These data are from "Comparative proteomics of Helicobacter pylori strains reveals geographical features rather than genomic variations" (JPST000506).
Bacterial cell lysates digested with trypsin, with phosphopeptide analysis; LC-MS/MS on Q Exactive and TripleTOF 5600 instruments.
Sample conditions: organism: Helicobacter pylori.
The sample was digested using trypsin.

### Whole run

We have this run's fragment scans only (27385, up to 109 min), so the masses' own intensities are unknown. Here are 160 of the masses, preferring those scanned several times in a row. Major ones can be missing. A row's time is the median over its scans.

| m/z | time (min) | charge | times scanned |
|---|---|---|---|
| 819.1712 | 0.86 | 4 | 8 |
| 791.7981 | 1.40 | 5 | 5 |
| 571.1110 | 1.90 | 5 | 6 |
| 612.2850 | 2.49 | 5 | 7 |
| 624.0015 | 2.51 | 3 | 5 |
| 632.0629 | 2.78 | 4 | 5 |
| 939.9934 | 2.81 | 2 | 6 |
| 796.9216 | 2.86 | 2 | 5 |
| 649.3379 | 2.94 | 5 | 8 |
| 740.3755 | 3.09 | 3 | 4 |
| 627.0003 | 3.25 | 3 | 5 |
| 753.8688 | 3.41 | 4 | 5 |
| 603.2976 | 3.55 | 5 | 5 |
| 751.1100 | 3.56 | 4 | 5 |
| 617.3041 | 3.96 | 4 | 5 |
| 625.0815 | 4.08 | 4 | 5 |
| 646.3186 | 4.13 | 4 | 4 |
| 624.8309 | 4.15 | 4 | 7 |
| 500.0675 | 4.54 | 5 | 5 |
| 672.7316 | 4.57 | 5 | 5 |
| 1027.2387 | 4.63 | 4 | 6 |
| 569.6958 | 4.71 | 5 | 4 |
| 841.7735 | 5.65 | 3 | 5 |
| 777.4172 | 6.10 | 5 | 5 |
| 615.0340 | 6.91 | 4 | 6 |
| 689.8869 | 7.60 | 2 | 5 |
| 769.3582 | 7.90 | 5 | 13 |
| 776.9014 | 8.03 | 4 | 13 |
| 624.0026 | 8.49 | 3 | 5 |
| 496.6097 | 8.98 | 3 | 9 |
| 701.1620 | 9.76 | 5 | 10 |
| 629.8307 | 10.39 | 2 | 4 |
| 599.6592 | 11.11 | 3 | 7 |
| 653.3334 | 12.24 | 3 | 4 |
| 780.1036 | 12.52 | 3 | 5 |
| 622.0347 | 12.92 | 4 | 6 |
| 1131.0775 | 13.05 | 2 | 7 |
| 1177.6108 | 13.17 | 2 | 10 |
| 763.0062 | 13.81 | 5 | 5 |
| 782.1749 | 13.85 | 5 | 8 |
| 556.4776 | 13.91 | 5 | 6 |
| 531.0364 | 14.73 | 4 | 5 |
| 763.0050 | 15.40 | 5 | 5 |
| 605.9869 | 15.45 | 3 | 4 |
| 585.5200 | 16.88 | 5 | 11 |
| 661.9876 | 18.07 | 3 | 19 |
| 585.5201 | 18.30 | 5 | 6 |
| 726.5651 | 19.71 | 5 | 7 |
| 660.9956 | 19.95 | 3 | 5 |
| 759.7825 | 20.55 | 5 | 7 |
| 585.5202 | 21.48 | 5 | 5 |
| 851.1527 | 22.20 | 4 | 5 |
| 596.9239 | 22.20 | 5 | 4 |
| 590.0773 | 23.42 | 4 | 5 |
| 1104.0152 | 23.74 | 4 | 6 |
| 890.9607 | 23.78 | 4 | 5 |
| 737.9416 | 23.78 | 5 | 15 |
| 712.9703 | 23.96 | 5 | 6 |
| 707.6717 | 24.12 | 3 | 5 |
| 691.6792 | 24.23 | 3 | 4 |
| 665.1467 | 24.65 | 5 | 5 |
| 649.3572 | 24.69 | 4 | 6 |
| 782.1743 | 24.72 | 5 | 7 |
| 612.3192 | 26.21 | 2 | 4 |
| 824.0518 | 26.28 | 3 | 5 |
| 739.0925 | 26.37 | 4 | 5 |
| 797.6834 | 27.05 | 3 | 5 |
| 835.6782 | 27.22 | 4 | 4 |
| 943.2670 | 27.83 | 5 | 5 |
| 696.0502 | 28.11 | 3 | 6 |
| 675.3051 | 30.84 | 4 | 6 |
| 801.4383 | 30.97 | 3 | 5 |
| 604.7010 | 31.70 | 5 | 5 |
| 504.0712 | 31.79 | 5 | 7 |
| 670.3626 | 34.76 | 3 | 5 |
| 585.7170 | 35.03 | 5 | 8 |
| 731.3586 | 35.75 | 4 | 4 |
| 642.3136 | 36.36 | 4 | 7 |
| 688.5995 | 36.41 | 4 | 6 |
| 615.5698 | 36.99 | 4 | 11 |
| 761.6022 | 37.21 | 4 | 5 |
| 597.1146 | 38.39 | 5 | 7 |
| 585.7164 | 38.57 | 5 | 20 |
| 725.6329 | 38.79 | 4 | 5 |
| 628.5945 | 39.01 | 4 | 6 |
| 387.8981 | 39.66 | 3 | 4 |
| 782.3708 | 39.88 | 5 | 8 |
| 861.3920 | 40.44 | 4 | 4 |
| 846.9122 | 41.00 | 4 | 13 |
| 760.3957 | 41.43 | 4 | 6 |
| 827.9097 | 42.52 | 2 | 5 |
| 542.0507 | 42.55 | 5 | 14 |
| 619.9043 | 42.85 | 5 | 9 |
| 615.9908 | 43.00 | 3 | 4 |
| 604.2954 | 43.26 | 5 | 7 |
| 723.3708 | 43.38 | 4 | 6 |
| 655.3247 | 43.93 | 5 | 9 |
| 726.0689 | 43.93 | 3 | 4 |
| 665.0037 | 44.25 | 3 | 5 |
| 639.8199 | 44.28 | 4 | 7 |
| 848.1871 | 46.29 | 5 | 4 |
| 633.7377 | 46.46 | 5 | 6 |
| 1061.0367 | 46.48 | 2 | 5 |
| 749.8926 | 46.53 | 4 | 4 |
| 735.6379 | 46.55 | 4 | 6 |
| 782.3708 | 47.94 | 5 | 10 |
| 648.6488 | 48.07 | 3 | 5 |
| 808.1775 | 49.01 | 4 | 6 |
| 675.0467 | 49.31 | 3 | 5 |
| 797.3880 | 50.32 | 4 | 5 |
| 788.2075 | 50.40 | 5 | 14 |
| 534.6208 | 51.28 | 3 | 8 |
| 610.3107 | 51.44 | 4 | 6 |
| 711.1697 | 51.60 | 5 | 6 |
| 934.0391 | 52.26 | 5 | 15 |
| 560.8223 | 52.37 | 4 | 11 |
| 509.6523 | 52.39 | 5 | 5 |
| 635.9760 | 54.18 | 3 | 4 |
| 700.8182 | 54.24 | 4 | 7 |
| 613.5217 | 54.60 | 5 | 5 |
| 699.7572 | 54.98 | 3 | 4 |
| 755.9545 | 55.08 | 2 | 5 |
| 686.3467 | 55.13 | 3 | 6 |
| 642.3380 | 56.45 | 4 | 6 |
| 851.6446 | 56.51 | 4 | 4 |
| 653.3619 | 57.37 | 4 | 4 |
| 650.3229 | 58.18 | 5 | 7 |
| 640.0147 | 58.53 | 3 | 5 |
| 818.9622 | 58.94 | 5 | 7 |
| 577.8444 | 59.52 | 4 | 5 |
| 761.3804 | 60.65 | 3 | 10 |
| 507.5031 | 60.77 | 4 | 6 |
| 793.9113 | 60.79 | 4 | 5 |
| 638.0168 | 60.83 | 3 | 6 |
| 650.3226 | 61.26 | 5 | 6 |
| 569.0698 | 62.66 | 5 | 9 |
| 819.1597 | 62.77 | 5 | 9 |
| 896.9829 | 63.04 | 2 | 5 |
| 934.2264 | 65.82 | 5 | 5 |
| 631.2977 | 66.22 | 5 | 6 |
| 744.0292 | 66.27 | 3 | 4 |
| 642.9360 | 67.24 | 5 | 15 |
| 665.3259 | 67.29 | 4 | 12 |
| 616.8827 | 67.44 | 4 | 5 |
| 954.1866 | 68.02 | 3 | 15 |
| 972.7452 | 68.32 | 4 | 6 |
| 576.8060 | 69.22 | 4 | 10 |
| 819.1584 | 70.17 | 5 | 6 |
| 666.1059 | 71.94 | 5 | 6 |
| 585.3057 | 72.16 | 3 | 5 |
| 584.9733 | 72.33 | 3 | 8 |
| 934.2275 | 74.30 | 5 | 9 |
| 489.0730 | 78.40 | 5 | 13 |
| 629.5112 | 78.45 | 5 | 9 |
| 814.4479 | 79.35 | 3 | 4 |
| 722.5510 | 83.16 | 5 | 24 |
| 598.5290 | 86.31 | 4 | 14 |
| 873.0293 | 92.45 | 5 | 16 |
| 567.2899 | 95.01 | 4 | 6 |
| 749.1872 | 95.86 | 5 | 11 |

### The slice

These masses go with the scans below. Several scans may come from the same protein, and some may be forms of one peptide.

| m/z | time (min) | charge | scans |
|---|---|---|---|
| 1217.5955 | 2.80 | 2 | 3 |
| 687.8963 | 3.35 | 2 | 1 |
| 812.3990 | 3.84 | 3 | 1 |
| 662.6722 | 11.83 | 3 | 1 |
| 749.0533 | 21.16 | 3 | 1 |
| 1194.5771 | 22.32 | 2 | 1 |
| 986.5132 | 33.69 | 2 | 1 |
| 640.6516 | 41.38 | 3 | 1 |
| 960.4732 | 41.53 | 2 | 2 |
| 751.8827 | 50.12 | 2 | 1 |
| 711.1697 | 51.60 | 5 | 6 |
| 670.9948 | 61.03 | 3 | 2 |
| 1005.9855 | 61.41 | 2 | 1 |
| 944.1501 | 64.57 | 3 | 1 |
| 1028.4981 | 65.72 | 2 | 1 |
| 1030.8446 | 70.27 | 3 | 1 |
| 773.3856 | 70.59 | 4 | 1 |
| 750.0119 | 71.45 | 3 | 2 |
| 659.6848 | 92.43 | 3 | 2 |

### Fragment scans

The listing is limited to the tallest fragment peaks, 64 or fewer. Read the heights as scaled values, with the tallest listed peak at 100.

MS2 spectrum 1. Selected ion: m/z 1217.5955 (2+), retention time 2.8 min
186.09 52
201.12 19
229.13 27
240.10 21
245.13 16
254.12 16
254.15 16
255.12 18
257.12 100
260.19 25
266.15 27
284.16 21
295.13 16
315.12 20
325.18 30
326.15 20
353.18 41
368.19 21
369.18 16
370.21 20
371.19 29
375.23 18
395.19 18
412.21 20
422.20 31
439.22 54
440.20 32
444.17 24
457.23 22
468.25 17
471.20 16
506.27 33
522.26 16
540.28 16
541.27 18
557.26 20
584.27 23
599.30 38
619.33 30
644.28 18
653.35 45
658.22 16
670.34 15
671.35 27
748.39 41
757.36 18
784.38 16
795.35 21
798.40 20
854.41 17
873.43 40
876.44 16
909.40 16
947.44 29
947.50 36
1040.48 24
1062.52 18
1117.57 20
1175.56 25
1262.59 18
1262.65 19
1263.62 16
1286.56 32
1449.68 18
Proposed peptide: NAALSLTMSPSVSLDAQELMDIK
Confidence: 98%
Source protein: Large ribosomal subunit protein uL1 (rplA, P56029)
Identified fragments:
- a3, 229.13
- b3-NH3, 240.10
- b3, 257.12
- y2, 260.19
- b4-NH3, 353.18
- b4, 370.21
- y3, 375.23
- b5, 457.23
- y4, 506.27
- b7-H2O, 653.35
- y6, 748.39
- y16-H2O^2, 873.43
- y7, 876.44
- y8, 947.50
- y9, 1062.52
- y11, 1262.65

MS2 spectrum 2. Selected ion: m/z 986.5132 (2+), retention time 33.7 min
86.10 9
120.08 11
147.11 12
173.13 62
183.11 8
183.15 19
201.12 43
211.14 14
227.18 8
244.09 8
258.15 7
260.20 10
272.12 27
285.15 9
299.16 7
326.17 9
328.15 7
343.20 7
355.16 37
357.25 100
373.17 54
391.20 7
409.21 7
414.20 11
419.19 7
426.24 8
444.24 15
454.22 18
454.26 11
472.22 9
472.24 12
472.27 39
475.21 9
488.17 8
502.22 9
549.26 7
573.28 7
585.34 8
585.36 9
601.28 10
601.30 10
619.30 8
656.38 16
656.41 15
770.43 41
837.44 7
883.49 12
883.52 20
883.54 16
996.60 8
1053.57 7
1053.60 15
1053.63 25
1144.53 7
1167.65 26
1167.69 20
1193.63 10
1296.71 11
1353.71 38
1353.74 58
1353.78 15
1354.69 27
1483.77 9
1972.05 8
Proposed peptide: TVGDVFGENGLLNALDPIK
Confidence: 99%
Source protein: Toxin (F7218_05675, A0A7K1P1H8)
Identified fragments:
- Imm-F, 120.08
- y1, 147.11
- a2, 173.13
- b2-H2O, 183.11
- PI-CO internal, 183.15
- b2, 201.12
- PI internal, 211.14
- LL internal, 227.18
- b3, 258.15
- y2, 260.20
- VGD internal, 272.12
- LDP internal, 326.17
- b4-H2O, 355.16
- y3, 357.25
- b4, 373.17
- ENGL internal, 414.20
- a5, 444.24
- b5-H2O, 454.22
- y4-H2O, 454.26
- b5, 472.24
- y4, 472.27
- y5, 585.36
- b6-H2O, 601.30
- b6, 619.30
- y6, 656.41
- y7, 770.43
- y8, 883.52
- y9, 996.60
- y10, 1053.63
- y11, 1167.69
- y12, 1296.71
- y13, 1353.74
- b15-NH3, 1483.77
- precursor, 1972.05

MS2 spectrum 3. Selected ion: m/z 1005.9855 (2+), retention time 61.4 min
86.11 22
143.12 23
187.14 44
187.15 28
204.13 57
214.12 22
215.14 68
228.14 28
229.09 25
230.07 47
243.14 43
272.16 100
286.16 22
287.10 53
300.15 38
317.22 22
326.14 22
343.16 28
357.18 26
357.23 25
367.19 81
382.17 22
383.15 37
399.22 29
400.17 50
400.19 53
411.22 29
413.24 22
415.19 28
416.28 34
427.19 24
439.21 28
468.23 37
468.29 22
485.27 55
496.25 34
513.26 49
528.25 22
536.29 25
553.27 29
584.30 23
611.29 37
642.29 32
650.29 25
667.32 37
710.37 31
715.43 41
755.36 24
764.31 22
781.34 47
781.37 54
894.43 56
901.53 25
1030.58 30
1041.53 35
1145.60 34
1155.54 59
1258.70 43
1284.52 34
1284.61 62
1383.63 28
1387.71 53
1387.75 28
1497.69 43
Proposed peptide: TLGIENVENFINNWYGK
Confidence: 99%
Source protein: Toxin (F7218_05675, A0A7K1P1H8)
Identified fragments:
- a2, 187.14
- y2, 204.13
- b2, 215.14
- b3, 272.16
- GIE internal, 300.15
- IEN internal, 357.18
- y3, 367.19
- INNW internal, 528.25
- y4, 553.27
- b6-NH3, 611.29
- y5-NH3, 650.29
- y5, 667.32
- b7-NH3, 710.37
- y6, 781.37
- y7, 894.43
- y8, 1041.53
- y9, 1155.54
- y10, 1284.61
- y11, 1383.63
- y12, 1497.69

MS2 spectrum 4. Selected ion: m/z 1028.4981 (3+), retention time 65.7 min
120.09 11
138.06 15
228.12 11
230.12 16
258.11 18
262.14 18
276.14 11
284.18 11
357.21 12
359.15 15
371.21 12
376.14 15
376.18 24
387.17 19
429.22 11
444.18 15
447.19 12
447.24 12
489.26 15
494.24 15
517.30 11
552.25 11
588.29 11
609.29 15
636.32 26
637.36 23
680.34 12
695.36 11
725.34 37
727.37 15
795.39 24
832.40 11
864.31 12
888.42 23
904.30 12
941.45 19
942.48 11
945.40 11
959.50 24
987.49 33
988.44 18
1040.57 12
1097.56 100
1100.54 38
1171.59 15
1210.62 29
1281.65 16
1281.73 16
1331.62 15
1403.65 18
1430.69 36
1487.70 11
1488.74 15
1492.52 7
Proposed peptide: ENRLPDYVIAC[Carbamidomethyl]VGGGSNAIGVFSAFLNDK
Confidence: 90%
Source protein: a variant or close relative of Tryptophan synthase beta chain (trpB, A0AAE7ATV5)
Identified fragments:
- y2, 262.14
- y3-NH3, 359.15
- y3, 376.18
- y4, 489.26
- b8^2, 494.24
- b6, 725.34
- b7, 888.42
- y8, 941.45
- b8, 987.49
- y10, 1097.56
- b10, 1171.59
- y11, 1210.62
- b11, 1331.62
- b12, 1430.69
- b13, 1487.70

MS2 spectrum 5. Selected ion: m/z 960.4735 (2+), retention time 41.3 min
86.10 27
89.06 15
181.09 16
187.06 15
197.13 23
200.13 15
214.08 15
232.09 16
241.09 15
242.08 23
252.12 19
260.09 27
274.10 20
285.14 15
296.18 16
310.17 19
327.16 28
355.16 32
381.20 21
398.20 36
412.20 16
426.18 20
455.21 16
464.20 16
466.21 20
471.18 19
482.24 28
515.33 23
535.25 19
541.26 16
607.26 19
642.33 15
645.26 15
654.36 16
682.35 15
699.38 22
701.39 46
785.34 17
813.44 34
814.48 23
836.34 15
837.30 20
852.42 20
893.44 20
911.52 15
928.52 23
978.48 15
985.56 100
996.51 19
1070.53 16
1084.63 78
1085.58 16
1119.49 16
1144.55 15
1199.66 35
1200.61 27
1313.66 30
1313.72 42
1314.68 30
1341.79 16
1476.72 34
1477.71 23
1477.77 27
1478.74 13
Proposed peptide: N[Deamidated]GSIAYNDVGNLWNIIR
Confidence: 95%
Source protein: a variant or close relative of Toxin (F7218_05675, A0A7K1P1H8)
Identified fragments:
- a3, 232.09
- b3-H2O, 242.08
- b3, 260.09
- b4-H2O, 355.16
- y4, 515.33
- y6, 814.48
- b8, 836.34
- y7-NH3, 911.52
- y7, 928.52
- y8, 985.56
- y9, 1084.63
- y10, 1199.66
- y11, 1313.72

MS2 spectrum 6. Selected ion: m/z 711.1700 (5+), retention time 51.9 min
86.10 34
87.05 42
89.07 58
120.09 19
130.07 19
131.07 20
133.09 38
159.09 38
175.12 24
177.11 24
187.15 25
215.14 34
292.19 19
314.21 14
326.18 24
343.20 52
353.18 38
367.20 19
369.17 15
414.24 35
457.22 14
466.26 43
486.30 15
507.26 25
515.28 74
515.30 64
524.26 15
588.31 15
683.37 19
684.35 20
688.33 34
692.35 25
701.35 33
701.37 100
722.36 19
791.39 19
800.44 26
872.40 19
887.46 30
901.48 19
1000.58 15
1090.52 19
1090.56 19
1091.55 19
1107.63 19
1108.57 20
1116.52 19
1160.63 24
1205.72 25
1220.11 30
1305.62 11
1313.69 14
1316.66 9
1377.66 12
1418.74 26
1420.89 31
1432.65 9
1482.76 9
Proposed peptide: ESVSVAHVEAVSKLPSKEELMGMLLSVWTAPAR
Confidence: 90%
Source protein: Large ribosomal subunit protein uL10 (rplJ, P56036)
Identified fragments:
- Imm-W, 159.09
- y1, 175.12
- y3-NH3, 326.18
- y3, 343.20
- y4, 414.24
- y5, 515.30
- y6-H2O, 683.37
- y6-NH3, 684.35
- b7-H2O, 692.35
- y6, 701.37
- y7, 800.44
- y9, 1000.58
- b11-H2O, 1090.56
- b11, 1108.57
- b23^2, 1220.11
- b14-H2O, 1418.74

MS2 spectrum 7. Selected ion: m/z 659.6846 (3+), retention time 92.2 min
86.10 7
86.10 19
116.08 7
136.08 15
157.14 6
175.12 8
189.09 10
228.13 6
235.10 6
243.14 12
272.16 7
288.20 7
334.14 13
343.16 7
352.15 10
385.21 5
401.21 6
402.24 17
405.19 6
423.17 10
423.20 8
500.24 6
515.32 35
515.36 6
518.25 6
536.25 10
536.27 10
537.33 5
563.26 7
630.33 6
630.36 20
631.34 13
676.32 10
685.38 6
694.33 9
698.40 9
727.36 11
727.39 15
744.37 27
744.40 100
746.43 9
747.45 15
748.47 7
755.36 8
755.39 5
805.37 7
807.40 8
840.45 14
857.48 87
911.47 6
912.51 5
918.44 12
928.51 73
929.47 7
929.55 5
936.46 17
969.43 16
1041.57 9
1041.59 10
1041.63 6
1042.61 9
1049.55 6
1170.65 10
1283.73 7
Proposed peptide: no confident match

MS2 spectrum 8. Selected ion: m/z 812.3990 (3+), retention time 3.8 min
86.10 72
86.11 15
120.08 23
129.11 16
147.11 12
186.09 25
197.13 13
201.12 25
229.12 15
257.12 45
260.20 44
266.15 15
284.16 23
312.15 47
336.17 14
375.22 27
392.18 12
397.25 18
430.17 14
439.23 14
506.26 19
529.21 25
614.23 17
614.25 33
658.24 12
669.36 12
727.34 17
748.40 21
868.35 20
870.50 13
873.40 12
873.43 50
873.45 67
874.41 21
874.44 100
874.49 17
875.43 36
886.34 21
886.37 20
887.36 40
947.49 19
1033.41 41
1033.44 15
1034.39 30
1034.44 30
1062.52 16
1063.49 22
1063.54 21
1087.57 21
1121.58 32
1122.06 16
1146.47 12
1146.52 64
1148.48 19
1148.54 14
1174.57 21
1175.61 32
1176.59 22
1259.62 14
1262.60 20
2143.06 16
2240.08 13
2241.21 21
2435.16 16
Proposed peptide: NAALSLTMSPSVSLDAQELMDIK at M+1
Confidence: 80%
Source protein: Large ribosomal subunit protein uL1 (rplA, P56029), if the peptide is right
Identified fragments:
- y1, 147.11
- b2, 186.09
- b3, 257.12
- y2, 260.20
- PSV-H2O internal, 266.15
- PSV internal, 284.16
- y3, 375.22
- b5-H2O, 439.23
- y4, 506.26
- y6, 748.40
- y16-H2O^2, 873.43
- y8, 947.49
- y9, 1062.52
- y10, 1175.61
- b13, 1259.62

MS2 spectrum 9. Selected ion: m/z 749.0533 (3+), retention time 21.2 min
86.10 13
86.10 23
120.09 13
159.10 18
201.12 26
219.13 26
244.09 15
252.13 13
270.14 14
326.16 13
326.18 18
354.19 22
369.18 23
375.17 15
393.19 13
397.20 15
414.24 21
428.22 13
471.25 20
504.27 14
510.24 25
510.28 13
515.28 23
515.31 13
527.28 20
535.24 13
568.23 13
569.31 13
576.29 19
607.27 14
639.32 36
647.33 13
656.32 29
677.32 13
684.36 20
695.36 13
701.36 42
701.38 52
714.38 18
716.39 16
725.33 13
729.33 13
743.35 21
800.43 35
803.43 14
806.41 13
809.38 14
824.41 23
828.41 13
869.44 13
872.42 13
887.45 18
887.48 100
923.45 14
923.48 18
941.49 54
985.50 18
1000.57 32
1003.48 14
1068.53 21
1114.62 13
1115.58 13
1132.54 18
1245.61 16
Compared with scan 6, the neutral mass is about 1306.68 Da lighter. The peaks in common include that scan's y4, y6, y7 and y9.
Proposed peptide: LPSKEELMGM[Oxidation]LLSVWTAPAR
Confidence: 80%
Alternative assignments: LPSKEELM[Oxidation]GMLLSVWTAPAR (confidence 10%)
Source protein: Large ribosomal subunit protein uL10 (rplJ, P56036)
Identified fragments (first sequence):
- Imm-L/I, 86.10
- TAP internal, 270.14
- y3-NH3, 326.18
- y4, 414.24
- y5, 515.28
- b6, 684.36
- y6, 701.38
- b13-H2O^2, 714.38
- y7, 800.43
- y8, 887.48
- b9, 985.50
- y9, 1000.57
- b10, 1132.54
- b11, 1245.61

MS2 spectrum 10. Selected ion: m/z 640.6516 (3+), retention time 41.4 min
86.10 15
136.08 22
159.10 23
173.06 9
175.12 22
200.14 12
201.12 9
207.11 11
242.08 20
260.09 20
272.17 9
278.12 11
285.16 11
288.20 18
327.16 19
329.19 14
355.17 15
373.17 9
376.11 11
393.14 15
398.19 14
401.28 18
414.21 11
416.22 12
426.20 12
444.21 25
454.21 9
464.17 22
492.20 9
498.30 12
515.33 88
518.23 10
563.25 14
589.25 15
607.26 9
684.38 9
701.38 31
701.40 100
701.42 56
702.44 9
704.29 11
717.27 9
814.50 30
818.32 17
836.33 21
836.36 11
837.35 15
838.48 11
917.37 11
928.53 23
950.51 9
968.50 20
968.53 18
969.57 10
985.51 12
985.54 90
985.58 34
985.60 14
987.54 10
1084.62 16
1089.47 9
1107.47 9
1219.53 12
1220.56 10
Same neutral mass as scan 5, in a different charge state and at about the same time. The peaks in common include that scan's b3, b8, y4, y6, y7, y8 and y9.
Proposed peptide: N[Deamidated]GSIAYNDVGNLWNIIR
Confidence: 98%
Source protein: a variant or close relative of Toxin (F7218_05675, A0A7K1P1H8)
Identified fragments:
- b2, 173.06
- y1, 175.12
- SI internal, 201.12
- b3-H2O, 242.08
- b3, 260.09
- YN internal, 278.12
- y2, 288.20
- b4-H2O, 355.17
- b4, 373.17
- YND internal, 393.14
- y3, 401.28
- NLW internal, 414.21
- a5, 416.22
- b5-H2O, 426.20
- b5, 444.21
- y4-NH3, 498.30
- y4, 515.33
- b6-H2O, 589.25
- y5-NH3, 684.38
- y5, 701.40
- b7-NH3, 704.29
- y6, 814.50
- b8-H2O, 818.32
- b8, 836.33
- y7, 928.53
- y8-NH3, 968.53
- y8, 985.54
- y9, 1084.62
- b11-NH3, 1089.47

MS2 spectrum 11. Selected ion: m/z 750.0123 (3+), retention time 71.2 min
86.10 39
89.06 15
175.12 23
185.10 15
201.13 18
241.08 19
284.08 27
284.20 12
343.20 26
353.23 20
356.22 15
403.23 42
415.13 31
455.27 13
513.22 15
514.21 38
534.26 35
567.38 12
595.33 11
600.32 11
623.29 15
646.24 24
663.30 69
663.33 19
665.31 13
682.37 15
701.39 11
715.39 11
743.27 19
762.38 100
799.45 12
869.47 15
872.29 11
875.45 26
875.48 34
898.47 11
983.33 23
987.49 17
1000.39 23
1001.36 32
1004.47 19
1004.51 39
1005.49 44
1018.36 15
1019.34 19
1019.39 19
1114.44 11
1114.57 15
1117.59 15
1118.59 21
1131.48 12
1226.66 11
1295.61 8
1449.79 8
Proposed peptide: QD[Carbamidomethyl]MVDDQELLELVEMEVR
Confidence: 35%
Alternative assignments: [Carbamidomethyl]-QDMVDDQELLELVEMEVR (confidence 15%); QDM[Carbamidomethyl]VDDQELLELVEMEVR (confidence 10%)
Source protein: Elongation factor Tu (tuf, P56003), if the peptide is right
Identified fragments (first sequence):
- y1, 175.12
- ELL internal, 356.22
- y3, 403.23
- b3-NH3, 415.13
- b4-H2O, 513.22
- b5, 646.24
- y5, 663.30
- b6-H2O, 743.27
- y6, 762.38
- y7, 875.48
- y8-NH3, 987.49
- b8-H2O, 1000.39
- b8-NH3, 1001.36
- y8, 1004.51
- b8, 1018.36
- b9-NH3, 1114.44
- y9, 1117.59
- y9 isotope, 1118.59
- b9, 1131.48

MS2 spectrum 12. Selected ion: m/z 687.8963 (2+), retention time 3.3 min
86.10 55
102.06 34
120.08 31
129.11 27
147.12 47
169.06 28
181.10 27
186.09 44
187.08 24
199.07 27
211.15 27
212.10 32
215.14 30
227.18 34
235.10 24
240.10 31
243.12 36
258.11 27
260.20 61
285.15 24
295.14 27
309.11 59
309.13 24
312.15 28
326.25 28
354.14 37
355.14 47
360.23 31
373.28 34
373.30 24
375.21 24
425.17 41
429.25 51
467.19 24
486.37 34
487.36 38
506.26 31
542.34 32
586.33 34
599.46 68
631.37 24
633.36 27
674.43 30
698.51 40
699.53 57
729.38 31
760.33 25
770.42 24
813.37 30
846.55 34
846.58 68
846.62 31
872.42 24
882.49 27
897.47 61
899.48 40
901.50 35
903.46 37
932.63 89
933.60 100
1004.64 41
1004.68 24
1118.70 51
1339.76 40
Proposed peptide: EGANASFVLLLLK
Confidence: 99%
Source protein: DNA polymerase III subunit gamma/tau (dnaX, A0AAW8XH25)
Identified fragments:
- Imm-L/I, 86.10
- Imm-F, 120.08
- y1, 147.12
- b2-H2O, 169.06
- b3-H2O, 240.10
- b3, 258.11
- y2, 260.20
- VLL internal, 326.25
- b4-H2O, 354.14
- FVL internal, 360.23
- y3, 373.28
- y4, 486.37
- y5, 599.46
- y6, 698.51
- b9-NH3, 872.42
- y8, 932.63

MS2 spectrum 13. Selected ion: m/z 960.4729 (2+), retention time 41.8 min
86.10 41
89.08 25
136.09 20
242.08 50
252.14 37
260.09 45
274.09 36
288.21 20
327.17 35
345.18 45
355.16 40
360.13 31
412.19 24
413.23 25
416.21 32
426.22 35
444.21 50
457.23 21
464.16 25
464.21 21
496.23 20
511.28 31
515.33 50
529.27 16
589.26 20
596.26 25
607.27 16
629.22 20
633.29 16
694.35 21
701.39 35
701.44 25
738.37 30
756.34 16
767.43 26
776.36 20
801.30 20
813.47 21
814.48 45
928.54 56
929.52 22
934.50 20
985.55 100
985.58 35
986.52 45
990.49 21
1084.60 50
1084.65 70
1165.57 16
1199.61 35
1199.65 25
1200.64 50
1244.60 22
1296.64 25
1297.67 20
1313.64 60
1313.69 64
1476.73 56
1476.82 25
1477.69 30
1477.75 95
The same precursor as scan 5. The peaks in common include scan 5's b3, y4, y6, y7, y8, y10 and y11.
Proposed peptide: N[Deamidated]GSIAYNDVGNLWNIIR
Confidence: 99%
Source protein: a variant or close relative of Toxin (F7218_05675, A0A7K1P1H8)
Identified fragments:
- b3-H2O, 242.08
- b3, 260.09
- y2, 288.21
- b4-H2O, 355.16
- b5, 444.21
- y4, 515.33
- b6-H2O, 589.26
- b6, 607.27
- y6, 814.48
- y7, 928.54
- y8, 985.55
- y10, 1199.65
- y11, 1313.69

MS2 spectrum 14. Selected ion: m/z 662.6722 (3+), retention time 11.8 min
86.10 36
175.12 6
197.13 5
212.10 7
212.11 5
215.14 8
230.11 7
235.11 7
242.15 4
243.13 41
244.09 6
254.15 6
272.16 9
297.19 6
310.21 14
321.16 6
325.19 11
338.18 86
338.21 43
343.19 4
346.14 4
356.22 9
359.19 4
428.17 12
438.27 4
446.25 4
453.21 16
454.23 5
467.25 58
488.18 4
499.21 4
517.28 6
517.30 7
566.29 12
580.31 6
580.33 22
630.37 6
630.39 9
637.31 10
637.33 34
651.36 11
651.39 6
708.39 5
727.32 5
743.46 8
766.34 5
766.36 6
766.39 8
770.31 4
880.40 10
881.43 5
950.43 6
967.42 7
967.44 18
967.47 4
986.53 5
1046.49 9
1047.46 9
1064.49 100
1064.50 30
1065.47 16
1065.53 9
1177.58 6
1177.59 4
Proposed peptide: ELLELAGT[Dehydrated]LPSNEAIDYR
Confidence: 80%
Alternative assignments: ELLE[Dehydrated]LAGTLPSNEAIDYR (confidence 5%)
Source protein: DUF1104 domain-containing protein (HPKE_08850, A0A7G1HTA1)
Identified fragments (first sequence):
- y1, 175.12
- T[Dehydrated]L internal, 197.13
- AGT[Dehydrated] internal, 212.10
- a2, 215.14
- b2, 243.13
- NE internal, 244.09
- GT[Dehydrated]L internal, 254.15
- y2-NH3, 321.16
- LAGT[Dehydrated] internal, 325.19
- y2, 338.18
- b3-H2O, 338.21
- b3, 356.22
- PSNE internal, 428.17
- y3, 453.21
- b4-H2O, 467.25
- PSNEA internal, 499.21
- y4, 566.29
- b5-H2O, 580.33
- y5, 637.33
- b6-H2O, 651.36
- b7-H2O, 708.39
- y6, 766.39
- y7, 880.40
- y8-NH3, 950.43
- y8, 967.44
- y9-H2O, 1046.49
- y9-NH3, 1047.46
- y9, 1064.50
- y10, 1177.58

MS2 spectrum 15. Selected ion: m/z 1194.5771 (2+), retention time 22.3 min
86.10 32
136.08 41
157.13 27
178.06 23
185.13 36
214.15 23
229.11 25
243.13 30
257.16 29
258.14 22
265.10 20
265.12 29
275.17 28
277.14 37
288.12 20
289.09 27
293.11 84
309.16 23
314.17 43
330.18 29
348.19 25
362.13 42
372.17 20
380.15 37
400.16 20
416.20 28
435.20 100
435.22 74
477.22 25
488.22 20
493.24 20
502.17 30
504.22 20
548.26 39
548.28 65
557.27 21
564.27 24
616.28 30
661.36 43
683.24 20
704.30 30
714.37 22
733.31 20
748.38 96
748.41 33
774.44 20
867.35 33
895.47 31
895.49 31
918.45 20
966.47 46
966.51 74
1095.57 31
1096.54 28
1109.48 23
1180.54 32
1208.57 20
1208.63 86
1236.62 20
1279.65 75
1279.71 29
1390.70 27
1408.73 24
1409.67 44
Proposed peptide: AIYESVSDLEALEAFSLLC[Carbamidomethyl]QK at M+2
Confidence: 90%
Source protein: Tryptophan synthase beta chain (trpB, A0AAE7ATV5)
Identified fragments:
- Imm-Y, 136.08
- a2, 157.13
- b2, 185.13
- y2-H2O, 257.16
- y2, 275.17
- b3-H2O, 330.18
- b3, 348.19
- y3, 435.20
- y4, 548.28
- b5, 564.27
- y5, 661.36
- y6, 748.41
- y7, 895.47
- y8, 966.51
- y9, 1095.57
- y10, 1208.63
- y11, 1279.65
- y12-H2O, 1390.70
- y12, 1408.73

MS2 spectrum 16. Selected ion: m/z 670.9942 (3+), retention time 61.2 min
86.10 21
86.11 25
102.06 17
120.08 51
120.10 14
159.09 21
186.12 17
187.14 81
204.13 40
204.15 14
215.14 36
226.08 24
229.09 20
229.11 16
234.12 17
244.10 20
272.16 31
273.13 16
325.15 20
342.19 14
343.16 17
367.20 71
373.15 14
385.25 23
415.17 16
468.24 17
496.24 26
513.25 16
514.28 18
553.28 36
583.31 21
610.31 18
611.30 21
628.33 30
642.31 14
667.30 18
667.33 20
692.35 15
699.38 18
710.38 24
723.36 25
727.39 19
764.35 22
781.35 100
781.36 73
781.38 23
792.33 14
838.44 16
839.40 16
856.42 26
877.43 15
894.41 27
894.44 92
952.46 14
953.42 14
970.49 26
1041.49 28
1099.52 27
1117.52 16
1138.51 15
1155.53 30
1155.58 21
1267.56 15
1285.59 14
The same neutral mass as scan 3, at another charge and at about the same time. Recurring here: that scan's b2, b3, y2, y3, y4, y5, y6 and y7.
Proposed peptide: TLGIENVENFINNWYGK
Confidence: 99%
Source protein: Toxin (F7218_05675, A0A7K1P1H8)
Identified fragments:
- Imm-L/I, 86.10
- Imm-F, 120.08
- Imm-W, 159.09
- y2-H2O, 186.12
- a2, 187.14
- y2, 204.13
- b2, 215.14
- NN internal, 229.09
- b3, 272.16
- ENV-H2O internal, 325.15
- ENV internal, 343.16
- y3, 367.20
- b4, 385.25
- NNW internal, 415.17
- y4, 553.28
- b6-H2O, 610.31
- b6-NH3, 611.30
- b6, 628.33
- y5, 667.33
- y11^2, 692.35
- b7-NH3, 710.38
- b7, 727.39
- y6, 781.36
- b8-H2O, 838.44
- b8-NH3, 839.40
- b8, 856.42
- y7-NH3, 877.43
- y7, 894.44
- b9-H2O, 952.46
- b9, 970.49
- y9-NH3, 1138.51
- y10-NH3, 1267.56

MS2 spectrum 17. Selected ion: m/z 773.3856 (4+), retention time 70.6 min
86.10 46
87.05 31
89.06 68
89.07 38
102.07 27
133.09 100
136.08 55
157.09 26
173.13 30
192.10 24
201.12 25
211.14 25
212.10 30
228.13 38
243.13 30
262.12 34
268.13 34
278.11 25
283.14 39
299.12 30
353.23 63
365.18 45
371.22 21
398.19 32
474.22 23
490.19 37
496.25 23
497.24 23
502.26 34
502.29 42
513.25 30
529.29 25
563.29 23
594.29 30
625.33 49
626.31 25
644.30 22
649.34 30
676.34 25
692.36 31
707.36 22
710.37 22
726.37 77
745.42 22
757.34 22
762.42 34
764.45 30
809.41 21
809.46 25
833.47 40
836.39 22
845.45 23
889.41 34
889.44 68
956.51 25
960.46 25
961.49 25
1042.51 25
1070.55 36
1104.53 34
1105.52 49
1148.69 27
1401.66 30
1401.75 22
Proposed peptide: VTINPNAVFNIQNYTPSIGSAYTLFSMK
Confidence: 90%
Source protein: a variant or close relative of Toxin (F7218_05675, A0A7K1P1H8)
Identified fragments:
- Imm-Y, 136.08
- a2, 173.13
- b2, 201.12
- PNA internal, 283.14
- y3, 365.18
- y5, 625.33
- b7-H2O, 692.36
- y6, 726.37
- y7, 889.44
- b9, 956.51
- b10, 1070.55
- y10, 1104.53

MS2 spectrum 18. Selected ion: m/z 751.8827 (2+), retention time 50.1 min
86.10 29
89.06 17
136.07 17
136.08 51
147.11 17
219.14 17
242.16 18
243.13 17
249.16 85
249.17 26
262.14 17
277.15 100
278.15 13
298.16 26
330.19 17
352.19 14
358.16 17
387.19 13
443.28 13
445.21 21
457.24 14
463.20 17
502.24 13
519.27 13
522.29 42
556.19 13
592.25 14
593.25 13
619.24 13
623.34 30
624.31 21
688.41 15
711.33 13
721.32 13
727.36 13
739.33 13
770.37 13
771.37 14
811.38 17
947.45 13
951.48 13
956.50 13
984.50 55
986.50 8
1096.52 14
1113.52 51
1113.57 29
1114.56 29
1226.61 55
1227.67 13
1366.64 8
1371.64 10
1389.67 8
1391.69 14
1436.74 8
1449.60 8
Proposed peptide: IYIEDVFTFLDK
Confidence: 99%
Source protein: Type IIS restriction enzyme R protein (MBOIIR) (mboIIM, A0A377IP59)
Identified fragments:
- y1, 147.11
- a2, 249.16
- y2, 262.14
- b2, 277.15
- IED internal, 358.16
- y4, 522.29
- y5, 623.34
- y8, 984.50
- y9-NH3, 1096.52
- y9, 1113.52
- y10, 1226.61

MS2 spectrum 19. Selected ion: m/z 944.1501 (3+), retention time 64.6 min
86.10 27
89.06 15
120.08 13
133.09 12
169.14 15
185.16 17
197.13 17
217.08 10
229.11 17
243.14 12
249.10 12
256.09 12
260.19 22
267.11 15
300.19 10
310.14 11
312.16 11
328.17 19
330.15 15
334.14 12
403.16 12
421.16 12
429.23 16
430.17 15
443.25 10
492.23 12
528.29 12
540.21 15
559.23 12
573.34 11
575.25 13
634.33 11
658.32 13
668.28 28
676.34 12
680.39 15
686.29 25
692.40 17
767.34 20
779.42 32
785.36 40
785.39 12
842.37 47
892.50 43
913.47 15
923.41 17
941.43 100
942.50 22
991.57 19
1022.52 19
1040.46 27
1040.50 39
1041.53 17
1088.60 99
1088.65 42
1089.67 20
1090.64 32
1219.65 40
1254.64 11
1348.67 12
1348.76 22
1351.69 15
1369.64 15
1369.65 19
Proposed peptide: EHYQQVGVVITDLEMPVISGFEVLK
Confidence: 98%
Source protein: Chemotaxis protein CheV (B0X41_04910, A0AB36KD29)
Identified fragments:
- Imm-F, 120.08
- b2-H2O, 249.10
- y2, 260.19
- b2, 267.11
- VIS internal, 300.19
- SGFE internal, 421.16
- b3, 430.17
- b4-H2O, 540.21
- b5-H2O, 668.28
- b12-H2O^2, 676.34
- b5, 686.29
- y6, 692.40
- b6-H2O, 767.34
- y7, 779.42
- b6, 785.36
- b7, 842.37
- y8, 892.50
- b8-H2O, 923.41
- b8, 941.43
- y9, 991.57
- b9, 1040.50
- y11, 1219.65
- b11, 1254.64
- b12, 1369.65

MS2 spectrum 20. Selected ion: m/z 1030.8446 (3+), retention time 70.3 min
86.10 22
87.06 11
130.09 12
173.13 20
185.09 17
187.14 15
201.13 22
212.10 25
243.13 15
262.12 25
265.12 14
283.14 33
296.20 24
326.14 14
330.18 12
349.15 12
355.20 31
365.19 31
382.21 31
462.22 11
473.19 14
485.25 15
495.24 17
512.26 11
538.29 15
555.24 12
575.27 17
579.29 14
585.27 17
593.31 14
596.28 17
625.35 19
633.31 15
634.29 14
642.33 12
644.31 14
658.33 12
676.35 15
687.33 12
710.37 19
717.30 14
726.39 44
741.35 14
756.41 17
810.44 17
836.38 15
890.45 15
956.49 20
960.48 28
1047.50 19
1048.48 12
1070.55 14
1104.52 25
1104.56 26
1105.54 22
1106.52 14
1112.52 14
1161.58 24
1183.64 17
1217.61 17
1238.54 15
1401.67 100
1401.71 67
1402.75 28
Same neutral mass as scan 17, in a different charge state and at about the same time. Recurring here: that scan's b2, b10, y3, y5, y6 and y10.
Proposed peptide: VTINPNAVFNIQNYTPSIGSAYTLFSMK
Confidence: 99%
Source protein: a variant or close relative of Toxin (F7218_05675, A0A7K1P1H8)
Identified fragments:
- a2, 173.13
- b2, 201.13
- PNA internal, 283.14
- b3-H2O, 296.20
- NPN internal, 326.14
- y3, 365.19
- PNAV internal, 382.21
- y4, 512.26
- y5, 625.35
- y12-NH3^2, 644.31
- b7, 710.37
- y6, 726.39
- y16^2, 890.45
- y8, 960.48
- y9, 1047.50
- b10, 1070.55
- y10, 1104.52
- b11, 1183.64
- y11, 1217.61
- y13, 1401.71

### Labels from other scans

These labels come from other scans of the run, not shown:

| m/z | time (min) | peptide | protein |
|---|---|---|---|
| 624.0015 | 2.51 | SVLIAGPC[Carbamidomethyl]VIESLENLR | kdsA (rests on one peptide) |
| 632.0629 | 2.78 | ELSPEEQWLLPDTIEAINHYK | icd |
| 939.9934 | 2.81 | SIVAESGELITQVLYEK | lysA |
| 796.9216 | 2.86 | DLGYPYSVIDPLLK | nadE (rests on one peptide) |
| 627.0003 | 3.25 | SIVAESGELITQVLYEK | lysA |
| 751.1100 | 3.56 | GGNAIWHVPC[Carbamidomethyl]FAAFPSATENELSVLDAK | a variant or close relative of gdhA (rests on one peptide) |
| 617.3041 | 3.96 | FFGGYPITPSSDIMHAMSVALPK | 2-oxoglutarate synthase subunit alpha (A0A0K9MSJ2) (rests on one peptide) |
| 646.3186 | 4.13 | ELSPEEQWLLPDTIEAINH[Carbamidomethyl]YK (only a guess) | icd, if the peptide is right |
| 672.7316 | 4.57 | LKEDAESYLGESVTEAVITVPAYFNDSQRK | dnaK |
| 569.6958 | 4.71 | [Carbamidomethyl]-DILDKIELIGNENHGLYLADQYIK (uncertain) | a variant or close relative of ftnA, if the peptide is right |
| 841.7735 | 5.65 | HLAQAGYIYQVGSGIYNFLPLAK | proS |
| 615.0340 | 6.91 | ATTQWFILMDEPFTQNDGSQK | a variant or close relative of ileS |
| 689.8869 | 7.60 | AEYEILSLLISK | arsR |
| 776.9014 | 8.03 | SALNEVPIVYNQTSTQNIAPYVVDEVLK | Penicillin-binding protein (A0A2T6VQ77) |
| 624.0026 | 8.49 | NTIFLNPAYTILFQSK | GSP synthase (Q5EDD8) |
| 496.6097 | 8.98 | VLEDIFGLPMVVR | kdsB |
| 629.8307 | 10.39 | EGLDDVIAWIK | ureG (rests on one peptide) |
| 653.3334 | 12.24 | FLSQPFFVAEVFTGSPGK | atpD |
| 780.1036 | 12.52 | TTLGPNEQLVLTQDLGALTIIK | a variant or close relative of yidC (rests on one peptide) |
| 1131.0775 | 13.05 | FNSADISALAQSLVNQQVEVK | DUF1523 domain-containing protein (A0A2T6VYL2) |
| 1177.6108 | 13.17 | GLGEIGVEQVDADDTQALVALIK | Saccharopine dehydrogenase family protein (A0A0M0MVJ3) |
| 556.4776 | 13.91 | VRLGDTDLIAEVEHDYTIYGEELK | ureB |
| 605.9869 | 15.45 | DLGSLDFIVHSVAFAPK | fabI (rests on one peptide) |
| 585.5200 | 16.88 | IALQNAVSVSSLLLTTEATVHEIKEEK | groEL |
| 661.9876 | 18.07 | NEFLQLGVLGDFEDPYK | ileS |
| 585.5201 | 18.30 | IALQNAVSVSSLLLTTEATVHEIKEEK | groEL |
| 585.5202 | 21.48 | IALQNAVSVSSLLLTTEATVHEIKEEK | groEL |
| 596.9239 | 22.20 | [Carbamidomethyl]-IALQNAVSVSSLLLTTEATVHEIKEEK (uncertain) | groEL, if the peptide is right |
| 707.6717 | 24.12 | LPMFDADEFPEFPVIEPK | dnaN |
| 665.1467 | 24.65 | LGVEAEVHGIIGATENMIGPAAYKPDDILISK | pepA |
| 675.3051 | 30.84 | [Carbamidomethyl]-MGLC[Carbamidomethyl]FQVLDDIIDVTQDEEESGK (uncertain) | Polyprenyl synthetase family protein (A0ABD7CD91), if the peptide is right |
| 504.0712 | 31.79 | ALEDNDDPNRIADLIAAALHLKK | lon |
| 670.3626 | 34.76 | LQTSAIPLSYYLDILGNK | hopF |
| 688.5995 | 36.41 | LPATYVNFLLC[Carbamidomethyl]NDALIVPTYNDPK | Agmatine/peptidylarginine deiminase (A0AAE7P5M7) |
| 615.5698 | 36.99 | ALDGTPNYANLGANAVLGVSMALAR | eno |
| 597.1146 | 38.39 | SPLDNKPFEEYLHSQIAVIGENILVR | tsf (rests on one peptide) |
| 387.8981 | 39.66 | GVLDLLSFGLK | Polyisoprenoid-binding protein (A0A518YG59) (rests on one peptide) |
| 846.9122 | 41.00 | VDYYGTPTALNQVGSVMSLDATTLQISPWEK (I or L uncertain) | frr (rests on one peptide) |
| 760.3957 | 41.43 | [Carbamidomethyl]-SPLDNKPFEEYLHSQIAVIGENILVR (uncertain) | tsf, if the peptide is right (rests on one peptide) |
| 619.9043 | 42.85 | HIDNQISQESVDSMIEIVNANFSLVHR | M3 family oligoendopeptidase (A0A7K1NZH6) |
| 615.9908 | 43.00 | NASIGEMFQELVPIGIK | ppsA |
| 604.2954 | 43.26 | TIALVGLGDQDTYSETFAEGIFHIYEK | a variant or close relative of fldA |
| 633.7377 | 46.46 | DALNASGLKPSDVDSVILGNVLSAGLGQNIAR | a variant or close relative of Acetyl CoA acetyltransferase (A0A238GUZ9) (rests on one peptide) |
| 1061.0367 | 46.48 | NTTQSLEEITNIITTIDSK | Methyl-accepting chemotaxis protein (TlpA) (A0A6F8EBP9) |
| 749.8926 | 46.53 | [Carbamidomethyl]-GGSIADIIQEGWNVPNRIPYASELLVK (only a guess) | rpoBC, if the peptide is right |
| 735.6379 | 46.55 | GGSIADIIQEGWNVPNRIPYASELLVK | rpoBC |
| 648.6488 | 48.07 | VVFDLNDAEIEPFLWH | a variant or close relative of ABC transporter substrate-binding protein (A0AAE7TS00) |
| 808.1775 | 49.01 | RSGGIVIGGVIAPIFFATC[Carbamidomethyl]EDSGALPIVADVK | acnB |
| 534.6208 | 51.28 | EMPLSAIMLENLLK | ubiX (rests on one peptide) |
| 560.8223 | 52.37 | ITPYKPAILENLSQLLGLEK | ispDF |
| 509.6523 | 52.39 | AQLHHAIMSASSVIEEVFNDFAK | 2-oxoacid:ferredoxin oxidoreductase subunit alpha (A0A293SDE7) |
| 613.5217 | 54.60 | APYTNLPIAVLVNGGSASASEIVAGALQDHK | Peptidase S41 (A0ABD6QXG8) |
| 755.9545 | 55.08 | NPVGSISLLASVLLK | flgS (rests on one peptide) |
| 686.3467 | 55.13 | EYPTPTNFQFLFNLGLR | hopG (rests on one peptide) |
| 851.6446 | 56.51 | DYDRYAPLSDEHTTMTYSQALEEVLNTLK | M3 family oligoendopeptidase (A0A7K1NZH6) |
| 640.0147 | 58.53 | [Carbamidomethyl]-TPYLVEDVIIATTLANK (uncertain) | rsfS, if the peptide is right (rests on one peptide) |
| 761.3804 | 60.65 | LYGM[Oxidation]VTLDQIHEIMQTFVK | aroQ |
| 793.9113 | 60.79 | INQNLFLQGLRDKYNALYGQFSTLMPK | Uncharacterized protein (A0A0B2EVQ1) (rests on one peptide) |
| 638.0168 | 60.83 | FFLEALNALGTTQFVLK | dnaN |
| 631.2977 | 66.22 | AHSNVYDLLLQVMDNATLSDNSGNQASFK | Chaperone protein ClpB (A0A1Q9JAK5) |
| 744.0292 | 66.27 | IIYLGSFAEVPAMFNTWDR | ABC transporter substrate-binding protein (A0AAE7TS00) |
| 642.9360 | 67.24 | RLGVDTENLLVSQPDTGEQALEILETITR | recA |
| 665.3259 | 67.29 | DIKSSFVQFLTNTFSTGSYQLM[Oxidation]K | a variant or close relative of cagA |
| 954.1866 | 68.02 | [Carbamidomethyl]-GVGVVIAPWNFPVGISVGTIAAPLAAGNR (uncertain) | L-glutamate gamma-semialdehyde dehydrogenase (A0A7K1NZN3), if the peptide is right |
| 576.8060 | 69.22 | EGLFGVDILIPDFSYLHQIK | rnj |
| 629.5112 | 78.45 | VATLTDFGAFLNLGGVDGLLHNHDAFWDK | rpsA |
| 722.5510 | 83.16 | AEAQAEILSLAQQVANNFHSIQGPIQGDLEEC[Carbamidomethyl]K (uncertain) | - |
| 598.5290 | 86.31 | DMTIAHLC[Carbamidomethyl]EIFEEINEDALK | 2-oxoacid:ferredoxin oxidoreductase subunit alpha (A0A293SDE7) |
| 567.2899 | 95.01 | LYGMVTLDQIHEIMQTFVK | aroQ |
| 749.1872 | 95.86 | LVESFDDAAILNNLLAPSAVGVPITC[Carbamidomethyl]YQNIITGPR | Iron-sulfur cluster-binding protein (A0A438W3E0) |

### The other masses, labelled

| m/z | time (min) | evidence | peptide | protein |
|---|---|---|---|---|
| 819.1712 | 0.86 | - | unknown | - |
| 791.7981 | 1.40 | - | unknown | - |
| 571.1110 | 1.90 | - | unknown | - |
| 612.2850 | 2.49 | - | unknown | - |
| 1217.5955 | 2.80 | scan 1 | NAALSLTMSPSVSLDAQELMDIK | rplA |
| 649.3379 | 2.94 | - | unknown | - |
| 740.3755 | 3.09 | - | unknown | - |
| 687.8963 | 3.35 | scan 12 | EGANASFVLLLLK | dnaX |
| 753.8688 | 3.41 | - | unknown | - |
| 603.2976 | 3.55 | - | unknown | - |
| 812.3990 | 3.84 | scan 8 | NAALSLTMSPSVSLDAQELMDIK at M+1 (uncertain) | rplA, if the peptide is right |
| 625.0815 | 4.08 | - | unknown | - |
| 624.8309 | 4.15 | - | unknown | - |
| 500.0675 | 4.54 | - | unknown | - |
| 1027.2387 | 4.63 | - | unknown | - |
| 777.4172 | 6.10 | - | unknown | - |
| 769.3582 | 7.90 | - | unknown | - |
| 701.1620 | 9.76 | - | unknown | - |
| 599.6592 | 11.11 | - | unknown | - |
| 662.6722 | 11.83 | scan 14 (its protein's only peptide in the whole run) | ELLELAGT[Dehydrated]LPSNEAIDYR (site uncertain) | DUF1104 domain-containing protein (A0A7G1HTA1) (rests on one peptide) |
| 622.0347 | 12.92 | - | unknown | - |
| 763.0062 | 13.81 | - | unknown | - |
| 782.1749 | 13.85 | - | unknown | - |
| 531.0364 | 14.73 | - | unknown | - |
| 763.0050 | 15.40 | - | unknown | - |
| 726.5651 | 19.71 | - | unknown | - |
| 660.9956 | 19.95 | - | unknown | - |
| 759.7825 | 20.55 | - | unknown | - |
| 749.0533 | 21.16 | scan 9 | LPSKEELMGM[Oxidation]LLSVWTAPAR (site uncertain) | rplJ |
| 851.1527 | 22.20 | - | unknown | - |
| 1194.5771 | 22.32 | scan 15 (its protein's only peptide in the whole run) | AIYESVSDLEALEAFSLLC[Carbamidomethyl]QK at M+2 | trpB (rests on one peptide) |
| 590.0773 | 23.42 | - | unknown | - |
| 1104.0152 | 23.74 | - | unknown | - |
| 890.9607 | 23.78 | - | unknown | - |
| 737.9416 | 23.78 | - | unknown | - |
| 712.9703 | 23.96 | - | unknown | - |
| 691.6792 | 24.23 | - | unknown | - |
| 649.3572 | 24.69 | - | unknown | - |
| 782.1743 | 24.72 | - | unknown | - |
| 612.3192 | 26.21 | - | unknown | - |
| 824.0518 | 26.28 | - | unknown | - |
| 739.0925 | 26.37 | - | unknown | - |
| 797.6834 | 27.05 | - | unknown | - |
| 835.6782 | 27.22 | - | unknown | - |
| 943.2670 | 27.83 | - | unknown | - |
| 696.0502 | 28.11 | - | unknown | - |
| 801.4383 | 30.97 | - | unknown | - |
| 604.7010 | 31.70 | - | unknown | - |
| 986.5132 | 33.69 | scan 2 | TVGDVFGENGLLNALDPIK | Toxin (A0A7K1P1H8) |
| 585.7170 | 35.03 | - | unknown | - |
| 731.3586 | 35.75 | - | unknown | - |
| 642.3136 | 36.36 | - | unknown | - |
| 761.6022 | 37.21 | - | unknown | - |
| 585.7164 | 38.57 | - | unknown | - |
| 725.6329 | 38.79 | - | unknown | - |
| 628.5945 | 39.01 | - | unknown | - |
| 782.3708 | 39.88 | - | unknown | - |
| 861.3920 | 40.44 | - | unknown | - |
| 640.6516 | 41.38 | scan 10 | N[Deamidated]GSIAYNDVGNLWNIIR | a variant or close relative of Toxin (A0A7K1P1H8) |
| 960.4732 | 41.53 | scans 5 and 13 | N[Deamidated]GSIAYNDVGNLWNIIR | a variant or close relative of Toxin (A0A7K1P1H8) |
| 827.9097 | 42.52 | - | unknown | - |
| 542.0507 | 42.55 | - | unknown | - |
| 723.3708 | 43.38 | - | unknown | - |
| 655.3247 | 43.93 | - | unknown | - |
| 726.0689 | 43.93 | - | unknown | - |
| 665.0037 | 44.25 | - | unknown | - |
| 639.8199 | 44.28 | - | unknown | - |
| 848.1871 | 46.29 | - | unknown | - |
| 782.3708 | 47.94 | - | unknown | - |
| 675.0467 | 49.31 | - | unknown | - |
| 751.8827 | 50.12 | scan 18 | IYIEDVFTFLDK | mboIIM |
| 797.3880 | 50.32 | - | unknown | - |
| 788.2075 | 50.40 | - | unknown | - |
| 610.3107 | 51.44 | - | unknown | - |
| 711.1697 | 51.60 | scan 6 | ESVSVAHVEAVSKLPSKEELMGMLLSVWTAPAR | rplJ |
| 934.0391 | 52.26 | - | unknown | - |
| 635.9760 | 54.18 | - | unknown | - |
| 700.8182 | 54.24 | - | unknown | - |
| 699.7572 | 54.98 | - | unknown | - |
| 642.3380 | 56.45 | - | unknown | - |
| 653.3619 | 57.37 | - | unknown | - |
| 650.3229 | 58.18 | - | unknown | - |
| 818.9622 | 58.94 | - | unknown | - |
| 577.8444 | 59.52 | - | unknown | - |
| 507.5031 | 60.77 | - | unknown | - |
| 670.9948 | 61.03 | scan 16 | TLGIENVENFINNWYGK | Toxin (A0A7K1P1H8) |
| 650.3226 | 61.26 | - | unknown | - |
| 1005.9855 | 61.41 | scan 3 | TLGIENVENFINNWYGK | Toxin (A0A7K1P1H8) |
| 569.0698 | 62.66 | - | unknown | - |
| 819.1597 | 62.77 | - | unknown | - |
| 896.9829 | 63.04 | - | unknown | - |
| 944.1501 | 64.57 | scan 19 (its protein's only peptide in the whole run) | EHYQQVGVVITDLEMPVISGFEVLK | Chemotaxis protein CheV (A0AB36KD29) (rests on one peptide) |
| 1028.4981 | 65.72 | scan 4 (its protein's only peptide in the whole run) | ENRLPDYVIAC[Carbamidomethyl]VGGGSNAIGVFSAFLNDK | a variant or close relative of trpB (rests on one peptide) |
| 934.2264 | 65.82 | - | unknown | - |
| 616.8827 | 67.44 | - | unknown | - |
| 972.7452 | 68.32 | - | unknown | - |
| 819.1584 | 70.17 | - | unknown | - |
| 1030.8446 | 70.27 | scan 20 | VTINPNAVFNIQNYTPSIGSAYTLFSMK | a variant or close relative of Toxin (A0A7K1P1H8) |
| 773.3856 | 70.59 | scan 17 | VTINPNAVFNIQNYTPSIGSAYTLFSMK | a variant or close relative of Toxin (A0A7K1P1H8) |
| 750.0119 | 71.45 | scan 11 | QD[Carbamidomethyl]MVDDQELLELVEMEVR (only a guess) | tuf, if the peptide is right |
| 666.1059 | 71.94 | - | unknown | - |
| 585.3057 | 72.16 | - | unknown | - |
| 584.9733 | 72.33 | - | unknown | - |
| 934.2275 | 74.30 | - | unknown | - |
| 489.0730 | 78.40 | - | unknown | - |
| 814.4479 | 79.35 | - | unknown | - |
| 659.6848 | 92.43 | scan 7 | unknown | - |
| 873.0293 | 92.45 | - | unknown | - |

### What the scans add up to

- Scans 2, 3, 5, 10, 13, 16, 17 and 20: 4 peptides of Toxin (F7218_05675, A0A7K1P1H8) or of its close relatives.
- Scans 4 and 15: 2 peptides of Tryptophan synthase beta chain (trpB, A0AAE7ATV5) or of its close relatives.
- Scans 6 and 9: 2 peptides of Large ribosomal subunit protein uL10 (rplJ, P56036). These scans cover residues 116-148 of its 164 residues.